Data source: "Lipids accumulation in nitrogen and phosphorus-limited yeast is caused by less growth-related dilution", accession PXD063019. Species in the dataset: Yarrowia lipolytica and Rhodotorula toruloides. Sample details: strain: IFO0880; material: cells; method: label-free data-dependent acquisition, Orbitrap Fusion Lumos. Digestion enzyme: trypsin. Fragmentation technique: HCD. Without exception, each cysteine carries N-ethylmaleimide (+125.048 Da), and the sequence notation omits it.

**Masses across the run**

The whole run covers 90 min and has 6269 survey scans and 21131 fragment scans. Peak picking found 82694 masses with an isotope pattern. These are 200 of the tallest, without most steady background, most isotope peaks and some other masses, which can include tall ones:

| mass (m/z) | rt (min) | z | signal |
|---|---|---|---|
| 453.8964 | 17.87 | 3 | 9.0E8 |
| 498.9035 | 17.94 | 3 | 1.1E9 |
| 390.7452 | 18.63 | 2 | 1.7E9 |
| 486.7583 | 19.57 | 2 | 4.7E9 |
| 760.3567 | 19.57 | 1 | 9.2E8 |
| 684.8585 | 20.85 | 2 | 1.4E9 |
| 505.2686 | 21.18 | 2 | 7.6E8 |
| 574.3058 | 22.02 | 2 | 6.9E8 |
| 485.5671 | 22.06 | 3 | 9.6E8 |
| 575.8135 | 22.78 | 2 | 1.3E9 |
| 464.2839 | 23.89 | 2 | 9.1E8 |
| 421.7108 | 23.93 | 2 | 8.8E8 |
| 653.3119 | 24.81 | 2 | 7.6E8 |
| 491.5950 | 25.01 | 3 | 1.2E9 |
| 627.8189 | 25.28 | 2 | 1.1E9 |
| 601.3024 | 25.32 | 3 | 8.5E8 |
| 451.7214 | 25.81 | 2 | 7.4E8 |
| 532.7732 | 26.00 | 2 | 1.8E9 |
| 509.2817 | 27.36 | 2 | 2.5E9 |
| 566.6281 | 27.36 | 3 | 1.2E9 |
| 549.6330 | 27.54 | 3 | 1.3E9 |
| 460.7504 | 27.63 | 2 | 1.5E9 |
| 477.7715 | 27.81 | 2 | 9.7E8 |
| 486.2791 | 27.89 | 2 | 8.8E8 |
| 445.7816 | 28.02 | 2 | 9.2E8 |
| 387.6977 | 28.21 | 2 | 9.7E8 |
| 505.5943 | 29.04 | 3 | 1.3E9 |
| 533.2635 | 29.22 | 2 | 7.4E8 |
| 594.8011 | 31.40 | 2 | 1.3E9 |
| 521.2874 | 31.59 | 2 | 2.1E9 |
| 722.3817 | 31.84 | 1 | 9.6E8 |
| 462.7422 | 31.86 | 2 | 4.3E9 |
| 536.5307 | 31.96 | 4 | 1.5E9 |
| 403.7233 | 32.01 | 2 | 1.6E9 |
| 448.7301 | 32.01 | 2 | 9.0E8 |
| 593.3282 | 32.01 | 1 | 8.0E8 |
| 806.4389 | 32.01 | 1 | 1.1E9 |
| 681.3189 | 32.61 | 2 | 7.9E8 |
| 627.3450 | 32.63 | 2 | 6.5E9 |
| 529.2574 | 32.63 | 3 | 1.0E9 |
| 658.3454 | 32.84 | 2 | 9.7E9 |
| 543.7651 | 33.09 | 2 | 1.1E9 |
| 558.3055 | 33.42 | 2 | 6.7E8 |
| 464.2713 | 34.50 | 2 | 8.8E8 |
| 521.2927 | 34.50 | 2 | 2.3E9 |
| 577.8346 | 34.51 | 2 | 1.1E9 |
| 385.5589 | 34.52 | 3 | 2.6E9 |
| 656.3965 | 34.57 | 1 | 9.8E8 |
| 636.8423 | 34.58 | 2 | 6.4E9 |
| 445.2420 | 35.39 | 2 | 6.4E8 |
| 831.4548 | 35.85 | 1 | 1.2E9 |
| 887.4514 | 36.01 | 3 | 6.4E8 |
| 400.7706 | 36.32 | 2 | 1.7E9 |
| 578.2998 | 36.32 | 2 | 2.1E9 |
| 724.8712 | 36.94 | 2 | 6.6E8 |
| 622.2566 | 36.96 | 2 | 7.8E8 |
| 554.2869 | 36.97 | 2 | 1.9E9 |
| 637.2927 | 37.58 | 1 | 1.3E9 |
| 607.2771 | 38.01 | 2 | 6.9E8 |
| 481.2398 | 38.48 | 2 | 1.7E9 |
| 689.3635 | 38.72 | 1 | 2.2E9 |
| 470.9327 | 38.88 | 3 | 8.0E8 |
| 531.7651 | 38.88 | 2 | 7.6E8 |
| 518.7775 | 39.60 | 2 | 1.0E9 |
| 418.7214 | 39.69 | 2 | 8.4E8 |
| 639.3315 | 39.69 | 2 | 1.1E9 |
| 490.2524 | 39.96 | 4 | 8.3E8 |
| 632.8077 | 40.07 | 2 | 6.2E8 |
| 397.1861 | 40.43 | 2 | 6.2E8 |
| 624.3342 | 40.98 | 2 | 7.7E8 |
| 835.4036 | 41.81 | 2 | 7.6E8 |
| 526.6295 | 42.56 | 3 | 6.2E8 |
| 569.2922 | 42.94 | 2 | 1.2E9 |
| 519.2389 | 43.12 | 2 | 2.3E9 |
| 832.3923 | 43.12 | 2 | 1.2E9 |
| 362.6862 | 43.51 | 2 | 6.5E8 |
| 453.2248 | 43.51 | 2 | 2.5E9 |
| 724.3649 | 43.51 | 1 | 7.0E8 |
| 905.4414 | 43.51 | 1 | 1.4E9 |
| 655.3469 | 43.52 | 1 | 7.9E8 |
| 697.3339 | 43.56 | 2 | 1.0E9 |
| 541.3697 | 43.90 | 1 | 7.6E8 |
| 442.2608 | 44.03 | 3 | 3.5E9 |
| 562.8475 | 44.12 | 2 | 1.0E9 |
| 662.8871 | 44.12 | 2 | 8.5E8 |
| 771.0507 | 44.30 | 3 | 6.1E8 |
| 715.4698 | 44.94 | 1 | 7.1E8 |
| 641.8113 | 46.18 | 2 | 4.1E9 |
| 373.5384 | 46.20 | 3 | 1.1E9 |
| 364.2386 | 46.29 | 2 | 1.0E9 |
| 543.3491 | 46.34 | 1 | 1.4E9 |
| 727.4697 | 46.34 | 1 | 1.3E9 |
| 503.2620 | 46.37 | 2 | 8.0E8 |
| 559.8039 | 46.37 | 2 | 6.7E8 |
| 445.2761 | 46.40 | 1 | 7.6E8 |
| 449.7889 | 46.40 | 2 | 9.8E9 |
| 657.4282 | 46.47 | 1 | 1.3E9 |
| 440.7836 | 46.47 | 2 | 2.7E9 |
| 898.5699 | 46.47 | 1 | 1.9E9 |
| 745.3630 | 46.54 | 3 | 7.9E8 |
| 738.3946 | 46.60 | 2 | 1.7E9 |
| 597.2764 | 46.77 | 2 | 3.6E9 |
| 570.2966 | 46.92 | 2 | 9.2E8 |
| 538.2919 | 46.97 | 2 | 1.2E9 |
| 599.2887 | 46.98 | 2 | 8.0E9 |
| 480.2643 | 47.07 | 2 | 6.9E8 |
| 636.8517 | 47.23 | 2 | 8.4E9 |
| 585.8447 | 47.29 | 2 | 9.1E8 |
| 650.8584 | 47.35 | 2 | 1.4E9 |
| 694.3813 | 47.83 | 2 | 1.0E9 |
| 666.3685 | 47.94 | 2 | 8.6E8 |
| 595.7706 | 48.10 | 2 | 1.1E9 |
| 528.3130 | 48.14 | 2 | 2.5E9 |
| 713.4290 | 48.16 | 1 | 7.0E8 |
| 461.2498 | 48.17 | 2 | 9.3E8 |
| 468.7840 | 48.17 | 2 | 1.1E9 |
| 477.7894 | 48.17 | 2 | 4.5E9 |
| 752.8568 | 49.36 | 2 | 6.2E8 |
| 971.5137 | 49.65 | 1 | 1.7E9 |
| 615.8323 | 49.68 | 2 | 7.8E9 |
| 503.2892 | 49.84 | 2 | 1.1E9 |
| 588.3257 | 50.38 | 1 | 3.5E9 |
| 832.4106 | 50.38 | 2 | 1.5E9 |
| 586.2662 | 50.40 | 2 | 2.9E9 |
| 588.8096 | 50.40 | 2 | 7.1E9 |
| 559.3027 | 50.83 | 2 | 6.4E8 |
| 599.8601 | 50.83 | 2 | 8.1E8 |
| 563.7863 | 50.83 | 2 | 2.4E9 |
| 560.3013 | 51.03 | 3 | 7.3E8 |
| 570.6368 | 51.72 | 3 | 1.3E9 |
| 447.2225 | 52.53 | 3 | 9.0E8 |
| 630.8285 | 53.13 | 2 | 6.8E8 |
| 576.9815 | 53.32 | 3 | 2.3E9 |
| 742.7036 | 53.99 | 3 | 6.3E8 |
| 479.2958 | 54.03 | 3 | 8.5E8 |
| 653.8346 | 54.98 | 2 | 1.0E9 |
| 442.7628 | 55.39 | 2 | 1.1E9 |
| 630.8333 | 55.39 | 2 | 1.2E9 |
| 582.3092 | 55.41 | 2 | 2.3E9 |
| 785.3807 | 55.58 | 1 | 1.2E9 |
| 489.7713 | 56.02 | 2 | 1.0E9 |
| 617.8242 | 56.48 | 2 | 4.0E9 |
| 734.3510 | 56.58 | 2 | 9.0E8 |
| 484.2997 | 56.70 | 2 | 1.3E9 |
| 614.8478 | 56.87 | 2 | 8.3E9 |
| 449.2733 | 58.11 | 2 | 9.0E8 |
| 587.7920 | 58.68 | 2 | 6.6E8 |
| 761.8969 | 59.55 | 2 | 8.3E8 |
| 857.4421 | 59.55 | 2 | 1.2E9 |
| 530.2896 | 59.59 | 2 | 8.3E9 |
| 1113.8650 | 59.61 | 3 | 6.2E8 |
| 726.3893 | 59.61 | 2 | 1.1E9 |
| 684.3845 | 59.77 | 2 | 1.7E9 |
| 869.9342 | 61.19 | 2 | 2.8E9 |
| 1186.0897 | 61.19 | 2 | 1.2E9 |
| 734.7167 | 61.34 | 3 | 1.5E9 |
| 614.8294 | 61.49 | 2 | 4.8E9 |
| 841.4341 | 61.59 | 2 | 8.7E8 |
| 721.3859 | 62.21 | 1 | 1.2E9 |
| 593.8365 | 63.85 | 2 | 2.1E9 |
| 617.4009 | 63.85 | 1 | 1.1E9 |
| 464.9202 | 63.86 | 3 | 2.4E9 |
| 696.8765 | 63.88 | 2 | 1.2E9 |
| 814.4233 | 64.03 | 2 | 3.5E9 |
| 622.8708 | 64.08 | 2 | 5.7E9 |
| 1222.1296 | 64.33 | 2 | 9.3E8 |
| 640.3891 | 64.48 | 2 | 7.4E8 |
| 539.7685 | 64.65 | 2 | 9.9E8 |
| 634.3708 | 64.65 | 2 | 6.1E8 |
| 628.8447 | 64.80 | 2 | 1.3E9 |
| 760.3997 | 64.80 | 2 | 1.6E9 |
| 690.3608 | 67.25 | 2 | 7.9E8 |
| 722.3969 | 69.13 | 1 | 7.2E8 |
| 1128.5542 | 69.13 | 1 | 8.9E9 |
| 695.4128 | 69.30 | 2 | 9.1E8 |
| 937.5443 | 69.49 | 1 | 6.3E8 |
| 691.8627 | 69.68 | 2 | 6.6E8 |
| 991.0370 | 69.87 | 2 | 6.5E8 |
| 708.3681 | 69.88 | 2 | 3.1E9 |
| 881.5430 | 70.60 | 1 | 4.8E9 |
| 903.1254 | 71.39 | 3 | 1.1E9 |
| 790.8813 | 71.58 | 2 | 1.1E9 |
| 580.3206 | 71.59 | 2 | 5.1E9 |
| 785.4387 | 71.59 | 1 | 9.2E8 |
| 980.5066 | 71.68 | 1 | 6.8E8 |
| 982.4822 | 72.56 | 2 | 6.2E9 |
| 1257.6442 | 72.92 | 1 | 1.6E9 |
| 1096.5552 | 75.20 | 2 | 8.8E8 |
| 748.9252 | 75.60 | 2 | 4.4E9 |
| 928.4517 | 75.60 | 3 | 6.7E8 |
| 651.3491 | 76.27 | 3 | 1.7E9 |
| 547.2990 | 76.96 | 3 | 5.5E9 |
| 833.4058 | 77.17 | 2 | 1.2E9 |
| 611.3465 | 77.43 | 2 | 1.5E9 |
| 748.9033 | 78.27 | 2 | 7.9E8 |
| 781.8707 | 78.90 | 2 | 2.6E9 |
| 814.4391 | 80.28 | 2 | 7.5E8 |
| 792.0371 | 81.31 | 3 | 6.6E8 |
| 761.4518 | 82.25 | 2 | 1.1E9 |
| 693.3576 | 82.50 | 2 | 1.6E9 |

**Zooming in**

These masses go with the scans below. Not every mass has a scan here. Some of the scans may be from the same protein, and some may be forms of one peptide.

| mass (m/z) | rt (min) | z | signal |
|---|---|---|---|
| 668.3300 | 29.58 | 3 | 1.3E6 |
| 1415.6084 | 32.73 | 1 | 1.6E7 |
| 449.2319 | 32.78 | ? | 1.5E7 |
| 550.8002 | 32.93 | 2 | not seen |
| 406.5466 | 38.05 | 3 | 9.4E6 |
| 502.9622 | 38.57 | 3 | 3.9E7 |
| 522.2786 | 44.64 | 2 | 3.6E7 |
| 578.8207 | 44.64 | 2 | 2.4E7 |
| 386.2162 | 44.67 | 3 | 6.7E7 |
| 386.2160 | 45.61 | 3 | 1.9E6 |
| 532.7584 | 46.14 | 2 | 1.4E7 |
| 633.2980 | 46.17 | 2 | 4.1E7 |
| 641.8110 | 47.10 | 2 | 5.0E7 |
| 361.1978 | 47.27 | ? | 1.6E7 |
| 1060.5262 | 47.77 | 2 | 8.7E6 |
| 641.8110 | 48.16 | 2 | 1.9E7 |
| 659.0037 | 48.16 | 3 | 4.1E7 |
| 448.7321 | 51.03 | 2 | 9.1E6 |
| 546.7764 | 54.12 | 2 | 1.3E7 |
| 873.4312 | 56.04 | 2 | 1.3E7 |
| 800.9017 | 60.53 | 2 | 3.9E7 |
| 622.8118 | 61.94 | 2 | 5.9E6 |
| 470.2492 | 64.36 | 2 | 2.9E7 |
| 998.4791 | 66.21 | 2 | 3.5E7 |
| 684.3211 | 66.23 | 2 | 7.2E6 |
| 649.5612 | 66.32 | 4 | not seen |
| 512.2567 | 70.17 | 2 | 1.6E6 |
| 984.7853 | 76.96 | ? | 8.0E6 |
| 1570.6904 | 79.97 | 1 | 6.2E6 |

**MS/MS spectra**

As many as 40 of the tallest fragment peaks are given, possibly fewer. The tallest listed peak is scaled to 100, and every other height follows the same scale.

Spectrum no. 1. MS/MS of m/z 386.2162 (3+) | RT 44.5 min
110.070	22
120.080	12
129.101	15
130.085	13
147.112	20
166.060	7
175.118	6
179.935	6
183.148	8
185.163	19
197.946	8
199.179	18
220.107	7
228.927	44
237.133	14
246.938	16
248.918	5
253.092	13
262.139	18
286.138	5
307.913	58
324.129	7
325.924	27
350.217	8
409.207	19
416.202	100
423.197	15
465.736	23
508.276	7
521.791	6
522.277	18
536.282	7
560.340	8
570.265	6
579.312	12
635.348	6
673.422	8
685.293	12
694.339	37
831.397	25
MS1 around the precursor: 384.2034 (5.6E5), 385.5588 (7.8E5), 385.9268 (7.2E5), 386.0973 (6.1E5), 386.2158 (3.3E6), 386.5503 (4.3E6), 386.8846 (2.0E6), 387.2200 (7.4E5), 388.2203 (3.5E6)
Peak identities: y1 +K 147.112, y2 +D 262.139, y3 +F 409.207, y4 +V 508.276, y5 +A 579.312, y6 +D 694.339, y7 +H 831.397, y7^2+ 416.202, y8^2+ +V 465.736, y9^2+ +L 522.277, y1-H2O 129.101, y1-NH3 130.085, a2 199.179, internal-VH 237.133, internal-HD 253.092, internal-DAV 286.138, internal-HDA 324.129, internal-LVH 350.217, internal-VHDA 423.197, immonium H 110.070, immonium F 120.080
Proposed sequence: ILVHDAVFDK (very strong)

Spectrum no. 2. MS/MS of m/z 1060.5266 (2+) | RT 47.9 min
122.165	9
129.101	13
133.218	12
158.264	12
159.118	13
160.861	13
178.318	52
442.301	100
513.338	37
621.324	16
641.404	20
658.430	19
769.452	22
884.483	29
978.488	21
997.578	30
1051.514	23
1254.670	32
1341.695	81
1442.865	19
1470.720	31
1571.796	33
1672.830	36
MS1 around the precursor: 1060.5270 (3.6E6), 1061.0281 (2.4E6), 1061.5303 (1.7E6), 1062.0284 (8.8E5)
Peak identities: y4 442.301, y5 +A 513.338, y6 +Q 641.404, y7 +Q 769.452, y8 +D 884.483, y9 +L 997.578, y11 +EQ 1254.670, y12 +S 1341.695, y13 +E 1470.720, y14 +T 1571.796, y15 +T 1672.830, y1-H2O 129.101, prec-H2O^2+ 1051.514
Proposed sequence: YGVQTTESEQLDQQAPVVK (very strong)

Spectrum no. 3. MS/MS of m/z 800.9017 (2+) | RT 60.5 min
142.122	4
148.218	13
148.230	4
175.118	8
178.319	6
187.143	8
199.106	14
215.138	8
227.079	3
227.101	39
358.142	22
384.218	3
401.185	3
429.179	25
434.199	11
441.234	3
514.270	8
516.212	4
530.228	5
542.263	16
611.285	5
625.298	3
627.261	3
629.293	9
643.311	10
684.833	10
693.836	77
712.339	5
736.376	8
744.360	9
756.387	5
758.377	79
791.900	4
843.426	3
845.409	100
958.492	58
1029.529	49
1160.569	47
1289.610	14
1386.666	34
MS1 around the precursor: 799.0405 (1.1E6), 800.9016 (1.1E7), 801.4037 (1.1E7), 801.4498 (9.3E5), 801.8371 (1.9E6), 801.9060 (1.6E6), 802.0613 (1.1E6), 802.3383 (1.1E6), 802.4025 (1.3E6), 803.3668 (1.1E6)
Peak identities: y1 +R 175.118, y4 +GSD 434.199, y7 +PNI 758.377, y8 +S 845.409, y9 +L 958.492, y10 +A 1029.529, y11 +M 1160.569, y12 +E 1289.610, y13 +P 1386.666, y13^2+ 693.836, y14^2+ +T 744.360, b2 +IT 215.138, b4 +PE 441.234, b6 +MA 643.311, b7 +L 756.387, b8 +S 843.426, y13-H2O^2+ 684.833, b6-H2O 625.298, a2 187.143, prec-H2O^2+ 791.900, internal-TP 199.106, internal-PE 227.101, internal-PEM 358.142, internal-PEMA 429.179, internal-PEMAL 542.263, internal-PEMALS 629.293
Proposed sequence: ITPEMALSPNIGSDR (very strong)

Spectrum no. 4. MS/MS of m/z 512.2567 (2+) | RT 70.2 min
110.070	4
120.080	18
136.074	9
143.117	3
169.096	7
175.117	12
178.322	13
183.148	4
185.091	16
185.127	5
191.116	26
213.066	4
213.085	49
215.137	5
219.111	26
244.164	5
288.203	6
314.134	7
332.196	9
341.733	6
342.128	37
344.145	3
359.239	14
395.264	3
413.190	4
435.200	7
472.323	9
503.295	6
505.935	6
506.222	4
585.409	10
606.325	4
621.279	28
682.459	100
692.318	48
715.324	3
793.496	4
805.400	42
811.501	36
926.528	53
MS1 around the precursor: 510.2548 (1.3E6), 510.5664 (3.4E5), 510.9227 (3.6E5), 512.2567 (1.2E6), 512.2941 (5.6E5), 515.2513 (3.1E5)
Peak identities: y1 +R 175.117, y3 +ME 435.200, y4 +W 621.279, y5 +A 692.318, y6 +L 805.400, b2 +AF 219.111, b3 +L 332.196, a2 191.116, immonium F 120.080
Proposed sequence: AFLAWMER (strong)

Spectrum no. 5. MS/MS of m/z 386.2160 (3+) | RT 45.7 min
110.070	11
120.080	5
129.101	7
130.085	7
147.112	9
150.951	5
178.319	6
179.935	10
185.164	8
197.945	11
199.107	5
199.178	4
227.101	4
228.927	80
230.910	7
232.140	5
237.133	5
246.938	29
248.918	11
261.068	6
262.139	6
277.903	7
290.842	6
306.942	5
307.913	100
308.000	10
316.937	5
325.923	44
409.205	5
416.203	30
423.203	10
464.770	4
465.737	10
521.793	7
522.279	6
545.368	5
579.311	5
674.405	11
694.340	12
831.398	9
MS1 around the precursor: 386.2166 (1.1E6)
Same precursor as scan 1. Recurring here: that scan's y2, y3, y5, y6, y7, y7^2+, y8^2+ and y9^2+.
Peak identities: y1 +K 147.112, y2 +D 262.139, y3 +F 409.205, y5 +AV 579.311, y6 +D 694.340, y7 +H 831.398, y7^2+ 416.203, y8^2+ +V 465.737, y9^2+ +L 522.279, y1-H2O 129.101, y1-NH3 130.085, a2 199.178, immonium H 110.070, immonium F 120.080
Proposed sequence: ILVHDAVFDK (very strong)

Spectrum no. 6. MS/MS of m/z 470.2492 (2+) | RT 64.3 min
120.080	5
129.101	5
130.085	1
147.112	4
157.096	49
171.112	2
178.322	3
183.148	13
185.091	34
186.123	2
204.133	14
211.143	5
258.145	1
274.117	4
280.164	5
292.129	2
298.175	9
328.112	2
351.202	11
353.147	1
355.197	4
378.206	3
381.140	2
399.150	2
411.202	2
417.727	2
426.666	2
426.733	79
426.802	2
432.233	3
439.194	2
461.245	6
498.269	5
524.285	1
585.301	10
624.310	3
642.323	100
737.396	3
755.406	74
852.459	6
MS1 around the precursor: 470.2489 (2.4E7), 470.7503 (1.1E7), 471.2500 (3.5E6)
Peak identities: y1 +K 147.112, y2 +G 204.133, y3 +F 351.202, y4 +F 498.269, y5 +S 585.301, y6 +G 642.323, y7 +L 755.406, y7^2+ 378.206, y8 +P 852.459, y8^2+ 426.733, b2 +SP 185.091, b3 +L 298.175, b4 +G 355.197, y1-H2O 129.101, y1-NH3 130.085, y2-H2O 186.123, y6-H2O 624.310, y7-H2O 737.396, y8-H2O^2+ 417.727, b3-H2O 280.164, a2 157.096, prec-H2O^2+ 461.245, internal-LG 171.112, internal-PL-CO 183.148, internal-PL 211.143, internal-LGS 258.145, internal-GSF-H2O 274.117, internal-GSF 292.129, internal-GSFF 439.194, immonium F 120.080
Proposed sequence: SPLGSFFGK (very strong)

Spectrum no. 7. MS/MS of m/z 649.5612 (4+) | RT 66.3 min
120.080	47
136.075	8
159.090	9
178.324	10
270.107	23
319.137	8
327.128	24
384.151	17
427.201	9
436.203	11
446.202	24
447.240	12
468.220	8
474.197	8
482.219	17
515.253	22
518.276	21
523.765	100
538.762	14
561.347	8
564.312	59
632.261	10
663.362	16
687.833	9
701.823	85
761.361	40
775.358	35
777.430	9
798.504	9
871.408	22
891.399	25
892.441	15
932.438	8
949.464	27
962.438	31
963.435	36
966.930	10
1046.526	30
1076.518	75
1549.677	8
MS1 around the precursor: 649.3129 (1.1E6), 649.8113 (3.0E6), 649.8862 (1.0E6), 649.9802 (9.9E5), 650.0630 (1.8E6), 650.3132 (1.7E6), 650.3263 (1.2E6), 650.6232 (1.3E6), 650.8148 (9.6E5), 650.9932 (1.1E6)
Peak identities: y5 564.312, y7 +NV 777.430, y9 +GD 949.464, y10 +P 1046.526, y10^2+ 523.765, b8 963.435, b8^2+ 482.219, b9 +L 1076.518, b9^2+ 538.762, b13^2+ 701.823, b13^3+ 468.220, b14^2+ +F 775.358, b18^2+ 966.930, y9-NH3 932.438, y10-NH3^2+ 515.253, internal-PDG 270.107, internal-GFN 319.137, internal-PDGG 327.128, internal-PGDN 384.151, internal-PDGGF 474.197, immonium F 120.080
Proposed sequence: SVEMHHEILPDGGFPGDNVGFNVK (strong)

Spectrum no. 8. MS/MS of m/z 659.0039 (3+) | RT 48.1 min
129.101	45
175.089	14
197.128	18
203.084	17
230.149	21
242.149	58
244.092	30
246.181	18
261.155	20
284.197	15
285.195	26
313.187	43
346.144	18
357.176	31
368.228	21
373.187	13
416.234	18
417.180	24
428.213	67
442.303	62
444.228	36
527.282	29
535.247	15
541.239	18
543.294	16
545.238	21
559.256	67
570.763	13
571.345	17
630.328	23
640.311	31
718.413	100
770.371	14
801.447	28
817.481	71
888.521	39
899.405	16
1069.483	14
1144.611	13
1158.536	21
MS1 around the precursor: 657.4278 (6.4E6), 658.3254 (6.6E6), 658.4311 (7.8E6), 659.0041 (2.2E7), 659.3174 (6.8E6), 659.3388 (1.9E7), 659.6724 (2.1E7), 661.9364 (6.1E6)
Peak identities: y2 +VK 246.181, y4 +PV 442.303, y5 +E 571.345, y6 +F 718.413, y7 +V 817.481, y8 +A 888.521, b2 +TK 230.149, b7 770.371, b8 +E 899.405, b11 +STA 1158.536, y1-H2O 129.101, b10-H2O 1069.483, b10-H2O^2+ 535.247, b11-H2O^2+ 570.763
Proposed sequence: TKPQGEEESTAVFEPVVK (very strong)

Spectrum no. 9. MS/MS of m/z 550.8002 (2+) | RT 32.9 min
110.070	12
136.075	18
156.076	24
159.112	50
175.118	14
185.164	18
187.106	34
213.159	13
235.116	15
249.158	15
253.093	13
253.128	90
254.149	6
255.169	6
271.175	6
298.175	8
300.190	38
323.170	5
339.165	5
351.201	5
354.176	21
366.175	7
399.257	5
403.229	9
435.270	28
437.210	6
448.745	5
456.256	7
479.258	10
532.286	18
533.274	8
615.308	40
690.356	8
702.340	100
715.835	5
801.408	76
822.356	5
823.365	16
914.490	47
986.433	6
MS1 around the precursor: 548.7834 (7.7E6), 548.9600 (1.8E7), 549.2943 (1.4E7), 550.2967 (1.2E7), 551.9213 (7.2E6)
Peak identities: y5 403.229, y7 +PD 615.308, y8 +S 702.340, y9 +V 801.408, y10 +I 914.490, b2 +SV 187.106, b3 +I 300.190, b4 +V 399.257, y10-H2O^2+ 448.745, a2 159.112, internal-VI-CO 185.164, internal-VI 213.159
Proposed sequence: SVIVSPDAGGAK (strong)

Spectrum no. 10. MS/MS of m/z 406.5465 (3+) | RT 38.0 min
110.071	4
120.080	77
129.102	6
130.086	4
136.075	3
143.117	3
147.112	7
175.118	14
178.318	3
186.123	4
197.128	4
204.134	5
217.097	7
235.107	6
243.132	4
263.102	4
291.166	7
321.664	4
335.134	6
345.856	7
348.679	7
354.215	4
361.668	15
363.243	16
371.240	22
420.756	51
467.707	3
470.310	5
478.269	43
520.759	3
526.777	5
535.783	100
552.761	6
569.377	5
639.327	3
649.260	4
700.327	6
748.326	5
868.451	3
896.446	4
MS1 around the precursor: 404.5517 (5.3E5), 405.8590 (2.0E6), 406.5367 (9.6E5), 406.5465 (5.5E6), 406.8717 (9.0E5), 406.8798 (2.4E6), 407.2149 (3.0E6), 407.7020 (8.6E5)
Peak identities: y1 +R 175.118, y3 +PV 371.240, y3^2+ 186.123, y4 +V 470.310, y5 +V 569.377, y6^2+ +R 363.243, y7^2+ +D 420.756, y8^2+ +D 478.269, y9^2+ +D 535.783, b2 +FD 263.102, b5 +DDR 649.260, b6 +V 748.326, y3-NH3 354.215, y9-H2O^2+ 526.777, a2 235.107, internal-VP 197.128, immonium F 120.080
Proposed sequence: FDDDRVVPVR (very strong)

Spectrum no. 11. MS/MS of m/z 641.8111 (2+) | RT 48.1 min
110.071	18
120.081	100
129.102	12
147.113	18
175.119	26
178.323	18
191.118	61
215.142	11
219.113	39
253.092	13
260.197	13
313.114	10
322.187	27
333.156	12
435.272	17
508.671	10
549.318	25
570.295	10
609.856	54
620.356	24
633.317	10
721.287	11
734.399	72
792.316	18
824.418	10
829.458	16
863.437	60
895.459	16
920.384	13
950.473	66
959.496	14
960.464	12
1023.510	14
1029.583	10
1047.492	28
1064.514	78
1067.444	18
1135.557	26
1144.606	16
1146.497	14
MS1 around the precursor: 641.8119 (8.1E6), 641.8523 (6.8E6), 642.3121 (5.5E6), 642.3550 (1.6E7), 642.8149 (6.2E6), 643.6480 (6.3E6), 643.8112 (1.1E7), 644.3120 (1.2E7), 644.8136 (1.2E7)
Peak identities: y1 +R 175.119, y2 +F 322.187, y3 +L 435.272, y4 +N 549.318, y5 +A 620.356, y6 +N 734.399, y7 +E 863.437, y8 +S 950.473, y9 +N 1064.514, y10 +A 1135.557, b2 +FA 219.113, b3 +N 333.156, y9-NH3 1047.492, a2 191.118, immonium F 120.081
Proposed sequence: FANSENANLFR (very strong)

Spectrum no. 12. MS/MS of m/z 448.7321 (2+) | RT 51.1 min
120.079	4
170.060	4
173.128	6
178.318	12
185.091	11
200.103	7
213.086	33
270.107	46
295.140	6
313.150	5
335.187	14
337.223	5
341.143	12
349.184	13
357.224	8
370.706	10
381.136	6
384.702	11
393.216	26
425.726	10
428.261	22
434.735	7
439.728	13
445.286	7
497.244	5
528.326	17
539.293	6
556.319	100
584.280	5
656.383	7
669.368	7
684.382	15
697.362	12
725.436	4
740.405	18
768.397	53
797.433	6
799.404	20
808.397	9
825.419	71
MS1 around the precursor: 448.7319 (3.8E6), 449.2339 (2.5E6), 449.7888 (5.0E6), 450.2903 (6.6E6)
Peak identities: no ion series assigned
Proposed sequence: unassigned

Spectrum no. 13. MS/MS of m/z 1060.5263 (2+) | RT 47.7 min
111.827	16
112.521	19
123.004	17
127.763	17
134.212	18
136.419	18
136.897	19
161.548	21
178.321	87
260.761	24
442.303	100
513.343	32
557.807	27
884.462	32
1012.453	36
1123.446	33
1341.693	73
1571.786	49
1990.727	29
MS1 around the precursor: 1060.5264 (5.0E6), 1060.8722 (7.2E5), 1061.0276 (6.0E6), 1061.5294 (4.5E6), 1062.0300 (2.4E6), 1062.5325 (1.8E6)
Same precursor as scan 2 and at about the same time. Shared peaks include that scan's y4, y5, y12 and y14.
Peak identities: y4 442.303, y5 +A 513.343, y12 1341.693, y14 +TE 1571.786
Proposed sequence: YGVQTTESEQLDQQAPVVK (weak)

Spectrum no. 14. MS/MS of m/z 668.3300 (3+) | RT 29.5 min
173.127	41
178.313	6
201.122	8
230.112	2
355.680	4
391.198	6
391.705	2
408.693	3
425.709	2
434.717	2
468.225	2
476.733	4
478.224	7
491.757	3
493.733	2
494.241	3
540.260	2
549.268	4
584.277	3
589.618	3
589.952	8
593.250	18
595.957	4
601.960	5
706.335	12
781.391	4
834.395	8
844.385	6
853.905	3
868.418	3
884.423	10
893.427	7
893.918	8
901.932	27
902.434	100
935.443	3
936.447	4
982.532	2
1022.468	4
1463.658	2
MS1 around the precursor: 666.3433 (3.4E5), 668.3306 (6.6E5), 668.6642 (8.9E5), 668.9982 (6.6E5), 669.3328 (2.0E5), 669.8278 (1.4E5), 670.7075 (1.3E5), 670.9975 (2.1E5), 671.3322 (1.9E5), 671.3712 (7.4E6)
Peak identities: y3 +SER 391.198, y4 +S 478.224, y5 +D 593.250, y6 +I 706.335, y7 +Q 834.395, y8 +T 935.443, y8^2+ 468.225, y9 +S 1022.468, y17^2+ 901.932, b2 +SL 201.122, y7-H2O^2+ 408.693, y17-NH3^2+ 893.427, a2 173.127, internal-TQ 230.112, y8 M+1 936.447
Proposed sequence: SLPSRPASNASTQIDSSER (weak); or SLPSRPASNASTQLDSSER (very weak)
The sequence fits with Ile and with Leu.

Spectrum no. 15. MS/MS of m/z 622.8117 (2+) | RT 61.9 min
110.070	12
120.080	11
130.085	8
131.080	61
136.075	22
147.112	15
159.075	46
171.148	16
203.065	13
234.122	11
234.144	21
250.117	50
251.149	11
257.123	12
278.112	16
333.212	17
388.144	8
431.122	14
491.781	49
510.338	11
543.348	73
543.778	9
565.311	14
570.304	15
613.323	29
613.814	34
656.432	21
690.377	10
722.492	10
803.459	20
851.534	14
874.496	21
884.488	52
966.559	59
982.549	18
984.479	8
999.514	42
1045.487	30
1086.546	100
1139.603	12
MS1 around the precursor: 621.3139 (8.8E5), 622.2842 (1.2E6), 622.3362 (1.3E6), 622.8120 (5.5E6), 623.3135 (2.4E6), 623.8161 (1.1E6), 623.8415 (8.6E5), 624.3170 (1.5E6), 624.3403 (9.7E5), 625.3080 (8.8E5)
Peak identities: y1 +K 147.112, y2 +S 234.144, y3 +V 333.212, y5 +PI 543.348, y6 +L 656.432, y7 +C 884.488, y8 +D 999.514, y9 +S 1086.546, y9^2+ 543.778, b2 +SA 159.075, y1-NH3 130.085, a2 131.080, internal-SD 203.065, internal-SDC 431.122
Proposed sequence: SASDCLPIVSK (very strong)

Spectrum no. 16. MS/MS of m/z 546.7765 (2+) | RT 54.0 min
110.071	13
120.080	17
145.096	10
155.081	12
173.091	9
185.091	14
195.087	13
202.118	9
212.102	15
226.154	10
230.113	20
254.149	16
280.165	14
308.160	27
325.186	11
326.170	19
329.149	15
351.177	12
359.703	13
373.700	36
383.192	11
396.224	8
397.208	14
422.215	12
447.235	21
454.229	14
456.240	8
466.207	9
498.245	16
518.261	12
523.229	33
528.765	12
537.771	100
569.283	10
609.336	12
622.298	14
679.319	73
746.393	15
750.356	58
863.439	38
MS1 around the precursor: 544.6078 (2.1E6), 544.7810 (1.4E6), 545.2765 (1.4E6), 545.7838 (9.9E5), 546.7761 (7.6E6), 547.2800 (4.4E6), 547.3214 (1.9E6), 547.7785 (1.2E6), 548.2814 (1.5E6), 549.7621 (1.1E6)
Peak identities: y2 +FY 329.149, y3 +H 466.207, y4 +G 523.229, y5 +V 622.298, y6 +G 679.319, y7 +A 750.356, y8 +L 863.439, b2 +QT 230.113, b9^2+ 456.240, b2-H2O 212.102, b3-H2O 325.186, b3-NH3 326.170, b4-H2O 396.224, b4-NH3 397.208, b5-NH3 454.229, b7-H2O 609.336, b8-H2O 746.393, b8-H2O^2+ 373.700, b9-H2O^2+ 447.235, a2 202.118, prec-H2O^2+ 537.771, internal-GH 195.087, internal-GVGH 351.177, immonium H 110.071, immonium F 120.080
Proposed sequence: QTLAGVGHFY (very strong)

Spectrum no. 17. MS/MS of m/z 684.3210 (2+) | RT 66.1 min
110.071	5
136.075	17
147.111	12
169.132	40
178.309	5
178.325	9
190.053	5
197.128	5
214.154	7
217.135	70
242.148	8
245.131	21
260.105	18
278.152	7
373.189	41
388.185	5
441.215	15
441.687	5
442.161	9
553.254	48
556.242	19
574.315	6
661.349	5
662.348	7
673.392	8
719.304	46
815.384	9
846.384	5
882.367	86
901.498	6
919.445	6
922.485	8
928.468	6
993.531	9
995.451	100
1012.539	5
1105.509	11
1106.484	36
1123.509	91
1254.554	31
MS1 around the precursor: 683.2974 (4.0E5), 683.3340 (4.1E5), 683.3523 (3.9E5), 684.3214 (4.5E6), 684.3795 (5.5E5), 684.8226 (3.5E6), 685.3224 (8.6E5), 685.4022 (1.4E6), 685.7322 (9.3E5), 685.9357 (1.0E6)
Peak identities: y1 +K 147.111, y2 +M 278.152, y3 +Y 441.215, y4 +D 556.242, y5 +Y 719.304, y6 +Y 882.367, y6^2+ 441.687, y7 +L 995.451, y8 +Q 1123.509, y9 +M 1254.554, b2 +IM 245.131, b3 +Q 373.189, y8-NH3 1106.484, y8-H2O^2+ 553.254, a2 217.135, internal-QL-CO 214.154, internal-QL 242.148, internal-MQ 260.105, internal-YYD 442.161, immonium Y 136.075
Proposed sequence: IMQLYYDYMK (very strong)

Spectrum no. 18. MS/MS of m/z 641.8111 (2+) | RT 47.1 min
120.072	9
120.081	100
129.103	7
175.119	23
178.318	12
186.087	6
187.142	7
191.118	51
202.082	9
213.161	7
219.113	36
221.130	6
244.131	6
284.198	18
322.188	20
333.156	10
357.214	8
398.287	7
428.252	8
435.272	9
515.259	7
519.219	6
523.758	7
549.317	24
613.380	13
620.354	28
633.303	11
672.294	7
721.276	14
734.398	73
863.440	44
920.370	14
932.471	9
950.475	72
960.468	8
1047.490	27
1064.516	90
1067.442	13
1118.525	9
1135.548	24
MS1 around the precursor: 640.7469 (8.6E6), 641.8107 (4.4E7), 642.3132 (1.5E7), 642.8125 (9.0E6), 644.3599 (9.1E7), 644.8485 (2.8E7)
The same precursor as scan 11. The peaks in common include that scan's y3, y4, y5, y6, y7, y8, y9 and y10.
Peak identities: y1 +R 175.119, y2 +F 322.188, y3 +L 435.272, y4 +N 549.317, y5 +A 620.354, y6 +N 734.398, y7 +E 863.440, y8 +S 950.475, y9 +N 1064.516, y10 +A 1135.548, b2 +FA 219.113, b3 +N 333.156, y8-H2O 932.471, y9-NH3 1047.490, y9-H2O^2+ 523.758, y10-NH3 1118.525, a2 191.118, prec-NH3^2+ 633.303, internal-AN 186.087, internal-NS 202.082, immonium F 120.081
Proposed sequence: FANSENANLFR (very strong)

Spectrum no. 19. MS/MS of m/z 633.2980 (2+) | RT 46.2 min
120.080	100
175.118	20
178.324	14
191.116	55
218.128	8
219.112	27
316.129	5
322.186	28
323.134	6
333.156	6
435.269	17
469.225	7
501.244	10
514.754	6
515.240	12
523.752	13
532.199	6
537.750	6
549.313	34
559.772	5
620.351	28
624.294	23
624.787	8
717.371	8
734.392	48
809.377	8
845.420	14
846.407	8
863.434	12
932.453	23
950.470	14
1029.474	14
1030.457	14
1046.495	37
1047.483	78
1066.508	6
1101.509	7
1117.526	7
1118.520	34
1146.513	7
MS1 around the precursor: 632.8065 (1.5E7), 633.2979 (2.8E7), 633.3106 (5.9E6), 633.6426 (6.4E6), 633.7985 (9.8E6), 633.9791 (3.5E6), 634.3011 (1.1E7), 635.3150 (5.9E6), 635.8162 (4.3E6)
Against scan 11, this peptide measures about 17.03 Da lighter. Recurring here: that scan's y1, y2, y3, y4, y5, y6, y7 and y8. Moved by the same mass: scan 11's b3 to 316.129, y9 to 1047.483, y10 to 1118.520.
Peak identities: y1 +R 175.118, y2 +F 322.186, y3 +L 435.269, y4 +N 549.313, y5 +A 620.351, y6 +N 734.392, y7 +E 863.434, y8 +S 950.470, y9 +N[Ammonia-loss] 1047.483, y10 +A 1118.520, b2 +FA 219.112, b3 +N[Ammonia-loss] 316.129, b5 +SE 532.199, y6-NH3 717.371, y7-H2O 845.420, y7-NH3 846.407, y8-H2O 932.453, y9-H2O 1029.474, y9-NH3 1030.457, y9-H2O^2+ 515.240, a2 191.116, prec-H2O^2+ 624.294, prec-NH3^2+ 624.787, immonium F 120.080
Proposed sequence: FAN[Ammonia-loss]SENANLFR (moderate)

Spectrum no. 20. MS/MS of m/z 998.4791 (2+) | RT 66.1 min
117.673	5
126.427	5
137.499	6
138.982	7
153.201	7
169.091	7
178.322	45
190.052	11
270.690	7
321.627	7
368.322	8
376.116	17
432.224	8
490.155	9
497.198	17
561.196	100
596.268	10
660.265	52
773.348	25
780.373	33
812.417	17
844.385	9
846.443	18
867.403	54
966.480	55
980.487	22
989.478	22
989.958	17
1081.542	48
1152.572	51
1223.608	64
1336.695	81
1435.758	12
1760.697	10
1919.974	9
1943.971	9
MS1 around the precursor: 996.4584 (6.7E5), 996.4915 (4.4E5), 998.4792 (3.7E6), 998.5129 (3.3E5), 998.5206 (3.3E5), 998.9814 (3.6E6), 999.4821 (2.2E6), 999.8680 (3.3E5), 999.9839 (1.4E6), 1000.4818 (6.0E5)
Peak identities: y6 780.373, y7 +S 867.403, y8 +L 980.487, y9 +T 1081.542, y10 +A 1152.572, y11 +A 1223.608, y12 +L 1336.695, y13 +V 1435.758, y16^2+ +ANA 846.443, b1 +[Acetyl]-M[Oxidation] 190.052, b3 +DA 376.116, b4 +N 490.155, b5 +A 561.196, b6 +V 660.265, b7 +L 773.348, b8 +A 844.385, b5-CH4SO 497.198, b6-CH4SO 596.268, prec-CH4SO^2+ 966.480, prec-H2O^2+ 989.478, prec-NH3^2+ 989.958
Proposed sequence: [Acetyl]-M[Oxidation]DANAVLAATLSPNHQER (very strong)

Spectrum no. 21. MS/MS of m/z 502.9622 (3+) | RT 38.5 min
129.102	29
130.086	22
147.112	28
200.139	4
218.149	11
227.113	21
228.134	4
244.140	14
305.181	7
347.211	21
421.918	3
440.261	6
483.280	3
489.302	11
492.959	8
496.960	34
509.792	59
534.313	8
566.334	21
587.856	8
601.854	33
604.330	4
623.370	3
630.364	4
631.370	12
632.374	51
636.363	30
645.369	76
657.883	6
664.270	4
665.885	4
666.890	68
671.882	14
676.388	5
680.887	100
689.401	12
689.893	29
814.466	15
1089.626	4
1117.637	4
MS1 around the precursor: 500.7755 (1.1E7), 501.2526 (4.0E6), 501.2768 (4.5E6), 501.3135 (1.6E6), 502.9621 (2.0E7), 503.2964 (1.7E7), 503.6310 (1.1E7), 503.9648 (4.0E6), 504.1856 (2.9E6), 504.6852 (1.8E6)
Peak identities: y1 +K 147.112, y2 +A 218.149, y3 +S 305.181, y5 +LA 489.302, y6 +D 604.330, y8 +PL 814.466, y10^2+ +PR 534.313, y12^2+ +PV 632.374, y12^3+ 421.918, b2 +SR 244.140, b4 +PV 440.261, b6^2+ +PR 347.211, b9^2+ +PLD 509.792, b10^2+ +L 566.334, b11^2+ +A 601.854, b12^2+ +S 645.369, b13^2+ +A 680.887, y1-H2O 129.102, y1-NH3 130.086, y2-H2O 200.139, y12-H2O^2+ 623.370, b2-NH3 227.113, b6-NH3 676.388, b12-H2O^2+ 636.363, b13-H2O^2+ 671.882, prec-H2O^3+ 496.960
Proposed sequence: SRPVPRPLDLASAK (very strong)

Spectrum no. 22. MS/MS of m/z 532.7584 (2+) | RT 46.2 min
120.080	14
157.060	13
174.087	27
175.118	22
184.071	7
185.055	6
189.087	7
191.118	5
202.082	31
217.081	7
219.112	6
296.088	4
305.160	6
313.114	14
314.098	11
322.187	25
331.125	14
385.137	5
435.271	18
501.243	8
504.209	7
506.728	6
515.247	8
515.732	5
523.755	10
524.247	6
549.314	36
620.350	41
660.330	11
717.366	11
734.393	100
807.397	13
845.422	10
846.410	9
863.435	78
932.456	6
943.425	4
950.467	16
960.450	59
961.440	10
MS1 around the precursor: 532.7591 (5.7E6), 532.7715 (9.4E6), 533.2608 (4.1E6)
Relative to scan 11, the neutral mass is about 218.11 Da lighter. Recurring here: that scan's y1, y2, y3, y4, y5, y6, y7 and y8.
Peak identities: y1 +R 175.118, y2 +F 322.187, y3 +L 435.271, y4 +N 549.314, y5 +A 620.350, y6 +N 734.393, y7 +E 863.435, y8 +S 950.467, b2 +NS 202.082, b3 +E 331.125, y2-NH3 305.160, y6-NH3 717.366, y7-H2O 845.422, y7-NH3 846.410, y8-H2O 932.456, b2-H2O 184.071, b2-NH3 185.055, b3-H2O 313.114, b3-NH3 314.098, a2 174.087, prec-H2O^2+ 523.755, prec-NH3^2+ 524.247, internal-SE-CO 189.087, internal-SE 217.081, immonium F 120.080
Proposed sequence: NSENANLFR (very strong)

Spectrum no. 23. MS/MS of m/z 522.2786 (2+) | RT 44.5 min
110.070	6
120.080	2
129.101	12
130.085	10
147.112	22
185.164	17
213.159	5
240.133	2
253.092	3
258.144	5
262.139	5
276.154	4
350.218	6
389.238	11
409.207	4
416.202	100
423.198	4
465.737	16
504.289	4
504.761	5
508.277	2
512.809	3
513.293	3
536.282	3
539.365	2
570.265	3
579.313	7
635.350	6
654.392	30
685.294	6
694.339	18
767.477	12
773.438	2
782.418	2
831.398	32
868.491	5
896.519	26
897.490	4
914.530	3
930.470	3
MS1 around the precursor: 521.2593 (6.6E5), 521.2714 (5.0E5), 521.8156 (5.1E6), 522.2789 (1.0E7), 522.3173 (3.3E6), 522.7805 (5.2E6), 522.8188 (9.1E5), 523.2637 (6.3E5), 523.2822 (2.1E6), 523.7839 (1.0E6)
Compared with scan 5, the neutral mass is about 113.08 Da lighter. Shared peaks include scan 5's y1, y2, y3, y5, y6, y7, y7^2+ and y8^2+.
Peak identities: y1 +K 147.112, y2 +D 262.139, y3 +F 409.207, y4 +V 508.277, y5 +A 579.313, y6 +D 694.339, y7 +H 831.398, y7^2+ 416.202, y8 +V 930.470, y8^2+ 465.737, b2 +LV 213.159, b3 +H 350.218, b5 +DA 536.282, b6 +V 635.350, b7 +F 782.418, y1-H2O 129.101, y1-NH3 130.085, a2 185.164, internal-HD 253.092, internal-VHDA 423.198, immonium H 110.070, immonium F 120.080
Proposed sequence: LVHDAVFDK (very strong)

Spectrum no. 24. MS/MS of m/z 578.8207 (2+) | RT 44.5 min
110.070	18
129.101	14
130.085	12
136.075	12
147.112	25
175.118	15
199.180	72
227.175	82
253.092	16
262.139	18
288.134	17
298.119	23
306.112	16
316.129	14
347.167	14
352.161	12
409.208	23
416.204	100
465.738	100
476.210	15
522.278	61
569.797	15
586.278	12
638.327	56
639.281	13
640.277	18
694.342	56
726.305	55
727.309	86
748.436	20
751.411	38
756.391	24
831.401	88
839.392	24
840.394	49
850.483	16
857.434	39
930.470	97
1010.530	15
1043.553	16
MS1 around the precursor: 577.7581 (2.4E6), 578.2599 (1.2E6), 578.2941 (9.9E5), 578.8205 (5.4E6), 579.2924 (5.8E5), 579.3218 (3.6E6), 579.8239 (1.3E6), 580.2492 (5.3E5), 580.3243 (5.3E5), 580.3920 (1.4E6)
Same neutral mass as scan 1, in a different charge state and at about the same time. The peaks in common include scan 1's y1, y2, y3, y6, y7, y7^2+, y8^2+ and y9^2+.
Peak identities: y1 +K 147.112, y2 +D 262.139, y3 +F 409.208, y6 +DAV 694.342, y7 +H 831.401, y7^2+ 416.204, y8 +V 930.470, y8^2+ 465.738, y9 +L 1043.553, y9^2+ 522.278, b2 +IL 227.175, b7 748.436, b9 +FD 1010.530, y1-H2O 129.101, y1-NH3 130.085, a2 199.180, internal-HD 253.092, internal-VHD 352.161, immonium H 110.070
Proposed sequence: ILVHDAVFDK (very strong)

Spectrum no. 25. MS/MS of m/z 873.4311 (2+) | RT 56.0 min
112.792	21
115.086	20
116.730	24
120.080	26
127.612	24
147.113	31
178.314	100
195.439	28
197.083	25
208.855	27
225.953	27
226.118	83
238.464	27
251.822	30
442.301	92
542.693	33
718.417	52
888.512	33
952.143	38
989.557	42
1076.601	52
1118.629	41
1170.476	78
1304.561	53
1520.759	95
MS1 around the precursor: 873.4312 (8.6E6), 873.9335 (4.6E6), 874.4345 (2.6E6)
Compared with scan 8, the neutral mass is about 229.14 Da lighter. Shared peaks include scan 8's y4, y6 and y8.
Peak identities: y1 +K 147.113, y4 +PVV 442.301, y6 +FE 718.417, y8 +AV 888.512, y9 +T 989.557, y10 +S 1076.601, y14 1520.759, b2 +PQ 226.118, b12 1304.561, immonium F 120.080
Proposed sequence: PQGEEESTAVFEPVVK (strong)

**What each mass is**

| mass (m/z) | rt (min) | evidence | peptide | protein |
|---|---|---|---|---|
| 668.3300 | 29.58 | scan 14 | SLPSRPASNASTQIDSSER (I or L uncertain) | BY PROTMAP: gi|342319036|gb|EGU10988.1| Proteophosphoglycan ppg4 [Rhodotorula glutinis ATCC 204091] (A0A0K3CQA3) |
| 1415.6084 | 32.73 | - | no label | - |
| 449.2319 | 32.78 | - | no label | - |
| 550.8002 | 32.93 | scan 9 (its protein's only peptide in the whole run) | SVIVSPDAGGAK | ribose-phosphate diphosphokinase (A0A061BFP0) (rests on one peptide) |
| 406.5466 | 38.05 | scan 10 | FDDDRVVPVR | ubiquitinyl hydrolase 1 (A0A2T0A6B4) |
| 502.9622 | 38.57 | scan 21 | SRPVPRPLDLASAK | BY PROTMAP: gi|342319036|gb|EGU10988.1| Proteophosphoglycan ppg4 [Rhodotorula glutinis ATCC 204091] (A0A0K3CQA3) |
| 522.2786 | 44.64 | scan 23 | LVHDAVFDK | Succinate-semialdehyde dehydrogenase (A0A2T0AI08) |
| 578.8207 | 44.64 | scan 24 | ILVHDAVFDK | Succinate-semialdehyde dehydrogenase (A0A2T0AI08) |
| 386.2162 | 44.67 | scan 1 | ILVHDAVFDK | Succinate-semialdehyde dehydrogenase (A0A2T0AI08) |
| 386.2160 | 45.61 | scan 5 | ILVHDAVFDK | Succinate-semialdehyde dehydrogenase (A0A2T0AI08) |
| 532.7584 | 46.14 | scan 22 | NSENANLFR | BY PROTMAP: gi|472587195|gb|EMS24694.1| ran-specific GTPase-activating protein [Rhodosporidium toruloides NP11] gi|647394618|emb|CDR35850.1| RHTO0S01e08548g1_1 [Rhodosporidium toruloides] (A0A0K3C708) |
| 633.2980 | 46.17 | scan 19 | FAN[Ammonia-loss]SENANLFR (uncertain) | BY PROTMAP: gi|472587195|gb|EMS24694.1| ran-specific GTPase-activating protein [Rhodosporidium toruloides NP11] gi|647394618|emb|CDR35850.1| RHTO0S01e08548g1_1 [Rhodosporidium toruloides] (A0A0K3C708), if the peptide is right |
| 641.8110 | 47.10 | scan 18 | FANSENANLFR | BY PROTMAP: gi|472587195|gb|EMS24694.1| ran-specific GTPase-activating protein [Rhodosporidium toruloides NP11] gi|647394618|emb|CDR35850.1| RHTO0S01e08548g1_1 [Rhodosporidium toruloides] (A0A0K3C708) |
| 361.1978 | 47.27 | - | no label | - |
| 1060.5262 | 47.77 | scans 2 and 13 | YGVQTTESEQLDQQAPVVK | BY PROTMAP: gi|342319036|gb|EGU10988.1| Proteophosphoglycan ppg4 [Rhodotorula glutinis ATCC 204091] (A0A0K3CQA3) |
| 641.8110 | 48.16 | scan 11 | FANSENANLFR | BY PROTMAP: gi|472587195|gb|EMS24694.1| ran-specific GTPase-activating protein [Rhodosporidium toruloides NP11] gi|647394618|emb|CDR35850.1| RHTO0S01e08548g1_1 [Rhodosporidium toruloides] (A0A0K3C708) |
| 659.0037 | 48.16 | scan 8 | TKPQGEEESTAVFEPVVK | BY PROTMAP: gi|472587195|gb|EMS24694.1| ran-specific GTPase-activating protein [Rhodosporidium toruloides NP11] gi|647394618|emb|CDR35850.1| RHTO0S01e08548g1_1 [Rhodosporidium toruloides] (A0A0K3C708) |
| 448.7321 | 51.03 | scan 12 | no label | - |
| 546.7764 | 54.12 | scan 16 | QTLAGVGHFY | ubiquitinyl hydrolase 1 (A0A2T0A6B4) |
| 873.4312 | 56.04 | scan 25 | PQGEEESTAVFEPVVK | BY PROTMAP: gi|472587195|gb|EMS24694.1| ran-specific GTPase-activating protein [Rhodosporidium toruloides NP11] gi|647394618|emb|CDR35850.1| RHTO0S01e08548g1_1 [Rhodosporidium toruloides] (A0A0K3C708) |
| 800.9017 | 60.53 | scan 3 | ITPEMALSPNIGSDR | BY PROTMAP: gi|472587195|gb|EMS24694.1| ran-specific GTPase-activating protein [Rhodosporidium toruloides NP11] gi|647394618|emb|CDR35850.1| RHTO0S01e08548g1_1 [Rhodosporidium toruloides] (A0A0K3C708) |
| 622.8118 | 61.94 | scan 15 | SASDCLPIVSK | Importin-95 (A0A2S9ZZB5) |
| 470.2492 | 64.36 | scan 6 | SPLGSFFGK | BY PROTMAP: gi|342319036|gb|EGU10988.1| Proteophosphoglycan ppg4 [Rhodotorula glutinis ATCC 204091] (A0A0K3CQA3) |
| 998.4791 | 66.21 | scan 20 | [Acetyl]-M[Oxidation]DANAVLAATLSPNHQER | Importin-95 (A0A2S9ZZB5) |
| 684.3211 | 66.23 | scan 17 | IMQLYYDYMK | Importin-95 (A0A2S9ZZB5) |
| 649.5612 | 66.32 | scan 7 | SVEMHHEILPDGGFPGDNVGFNVK | TEF |
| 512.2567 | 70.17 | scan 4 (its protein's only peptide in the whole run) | AFLAWMER | RHTO0S09e07338g1_1 (A0A061B596) (rests on one peptide) |
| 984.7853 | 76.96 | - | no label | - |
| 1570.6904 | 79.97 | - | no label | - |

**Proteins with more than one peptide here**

- Scans 1, 5, 23 and 24: 2 peptides of Succinate-semialdehyde dehydrogenase (AAT19DRAFT_8692, A0A2T0AI08). These scans cover residues 306-315 of its 493 residues.
- Scans 2, 6, 14 and 21: 4 peptides of BY PROTMAP: gi|342319036|gb|EGU10988.1| Proteophosphoglycan ppg4 [Rhodotorula glutinis ATCC 204091] (FGENESH: predicted gene_14.71, A0A0K3CQA3). These scans cover residues 19-32, 719-737, 777-795 and 1257-1265 of its 1700 residues. Scan 13 may belong here too.
- Scans 3, 8, 11, 18, 22 and 25: 5 peptides of BY PROTMAP: gi|472587195|gb|EMS24694.1| ran-specific GTPase-activating protein [Rhodosporidium toruloides NP11] gi|647394618|emb|CDR35850.1| RHTO0S01e08548g1_1 [Rhodosporidium toruloides] (FGENESH: predicted gene_2.494, A0A0K3C708). These scans cover residues 7-24, 95-109 and 133-143 of its 257 residues. Scan 19 may belong here too.
- Scans 10 and 16: 2 peptides of ubiquitinyl hydrolase 1 (AAT19DRAFT_15125, A0A2T0A6B4). These scans cover residues 510-519 and 759-768 of its 1166 residues.
- Scans 15, 17 and 20: 3 peptides of Importin-95 (AAT19DRAFT_10624, A0A2S9ZZB5). These scans cover residues 1-18, 244-253 and 530-540 of its 865 residues.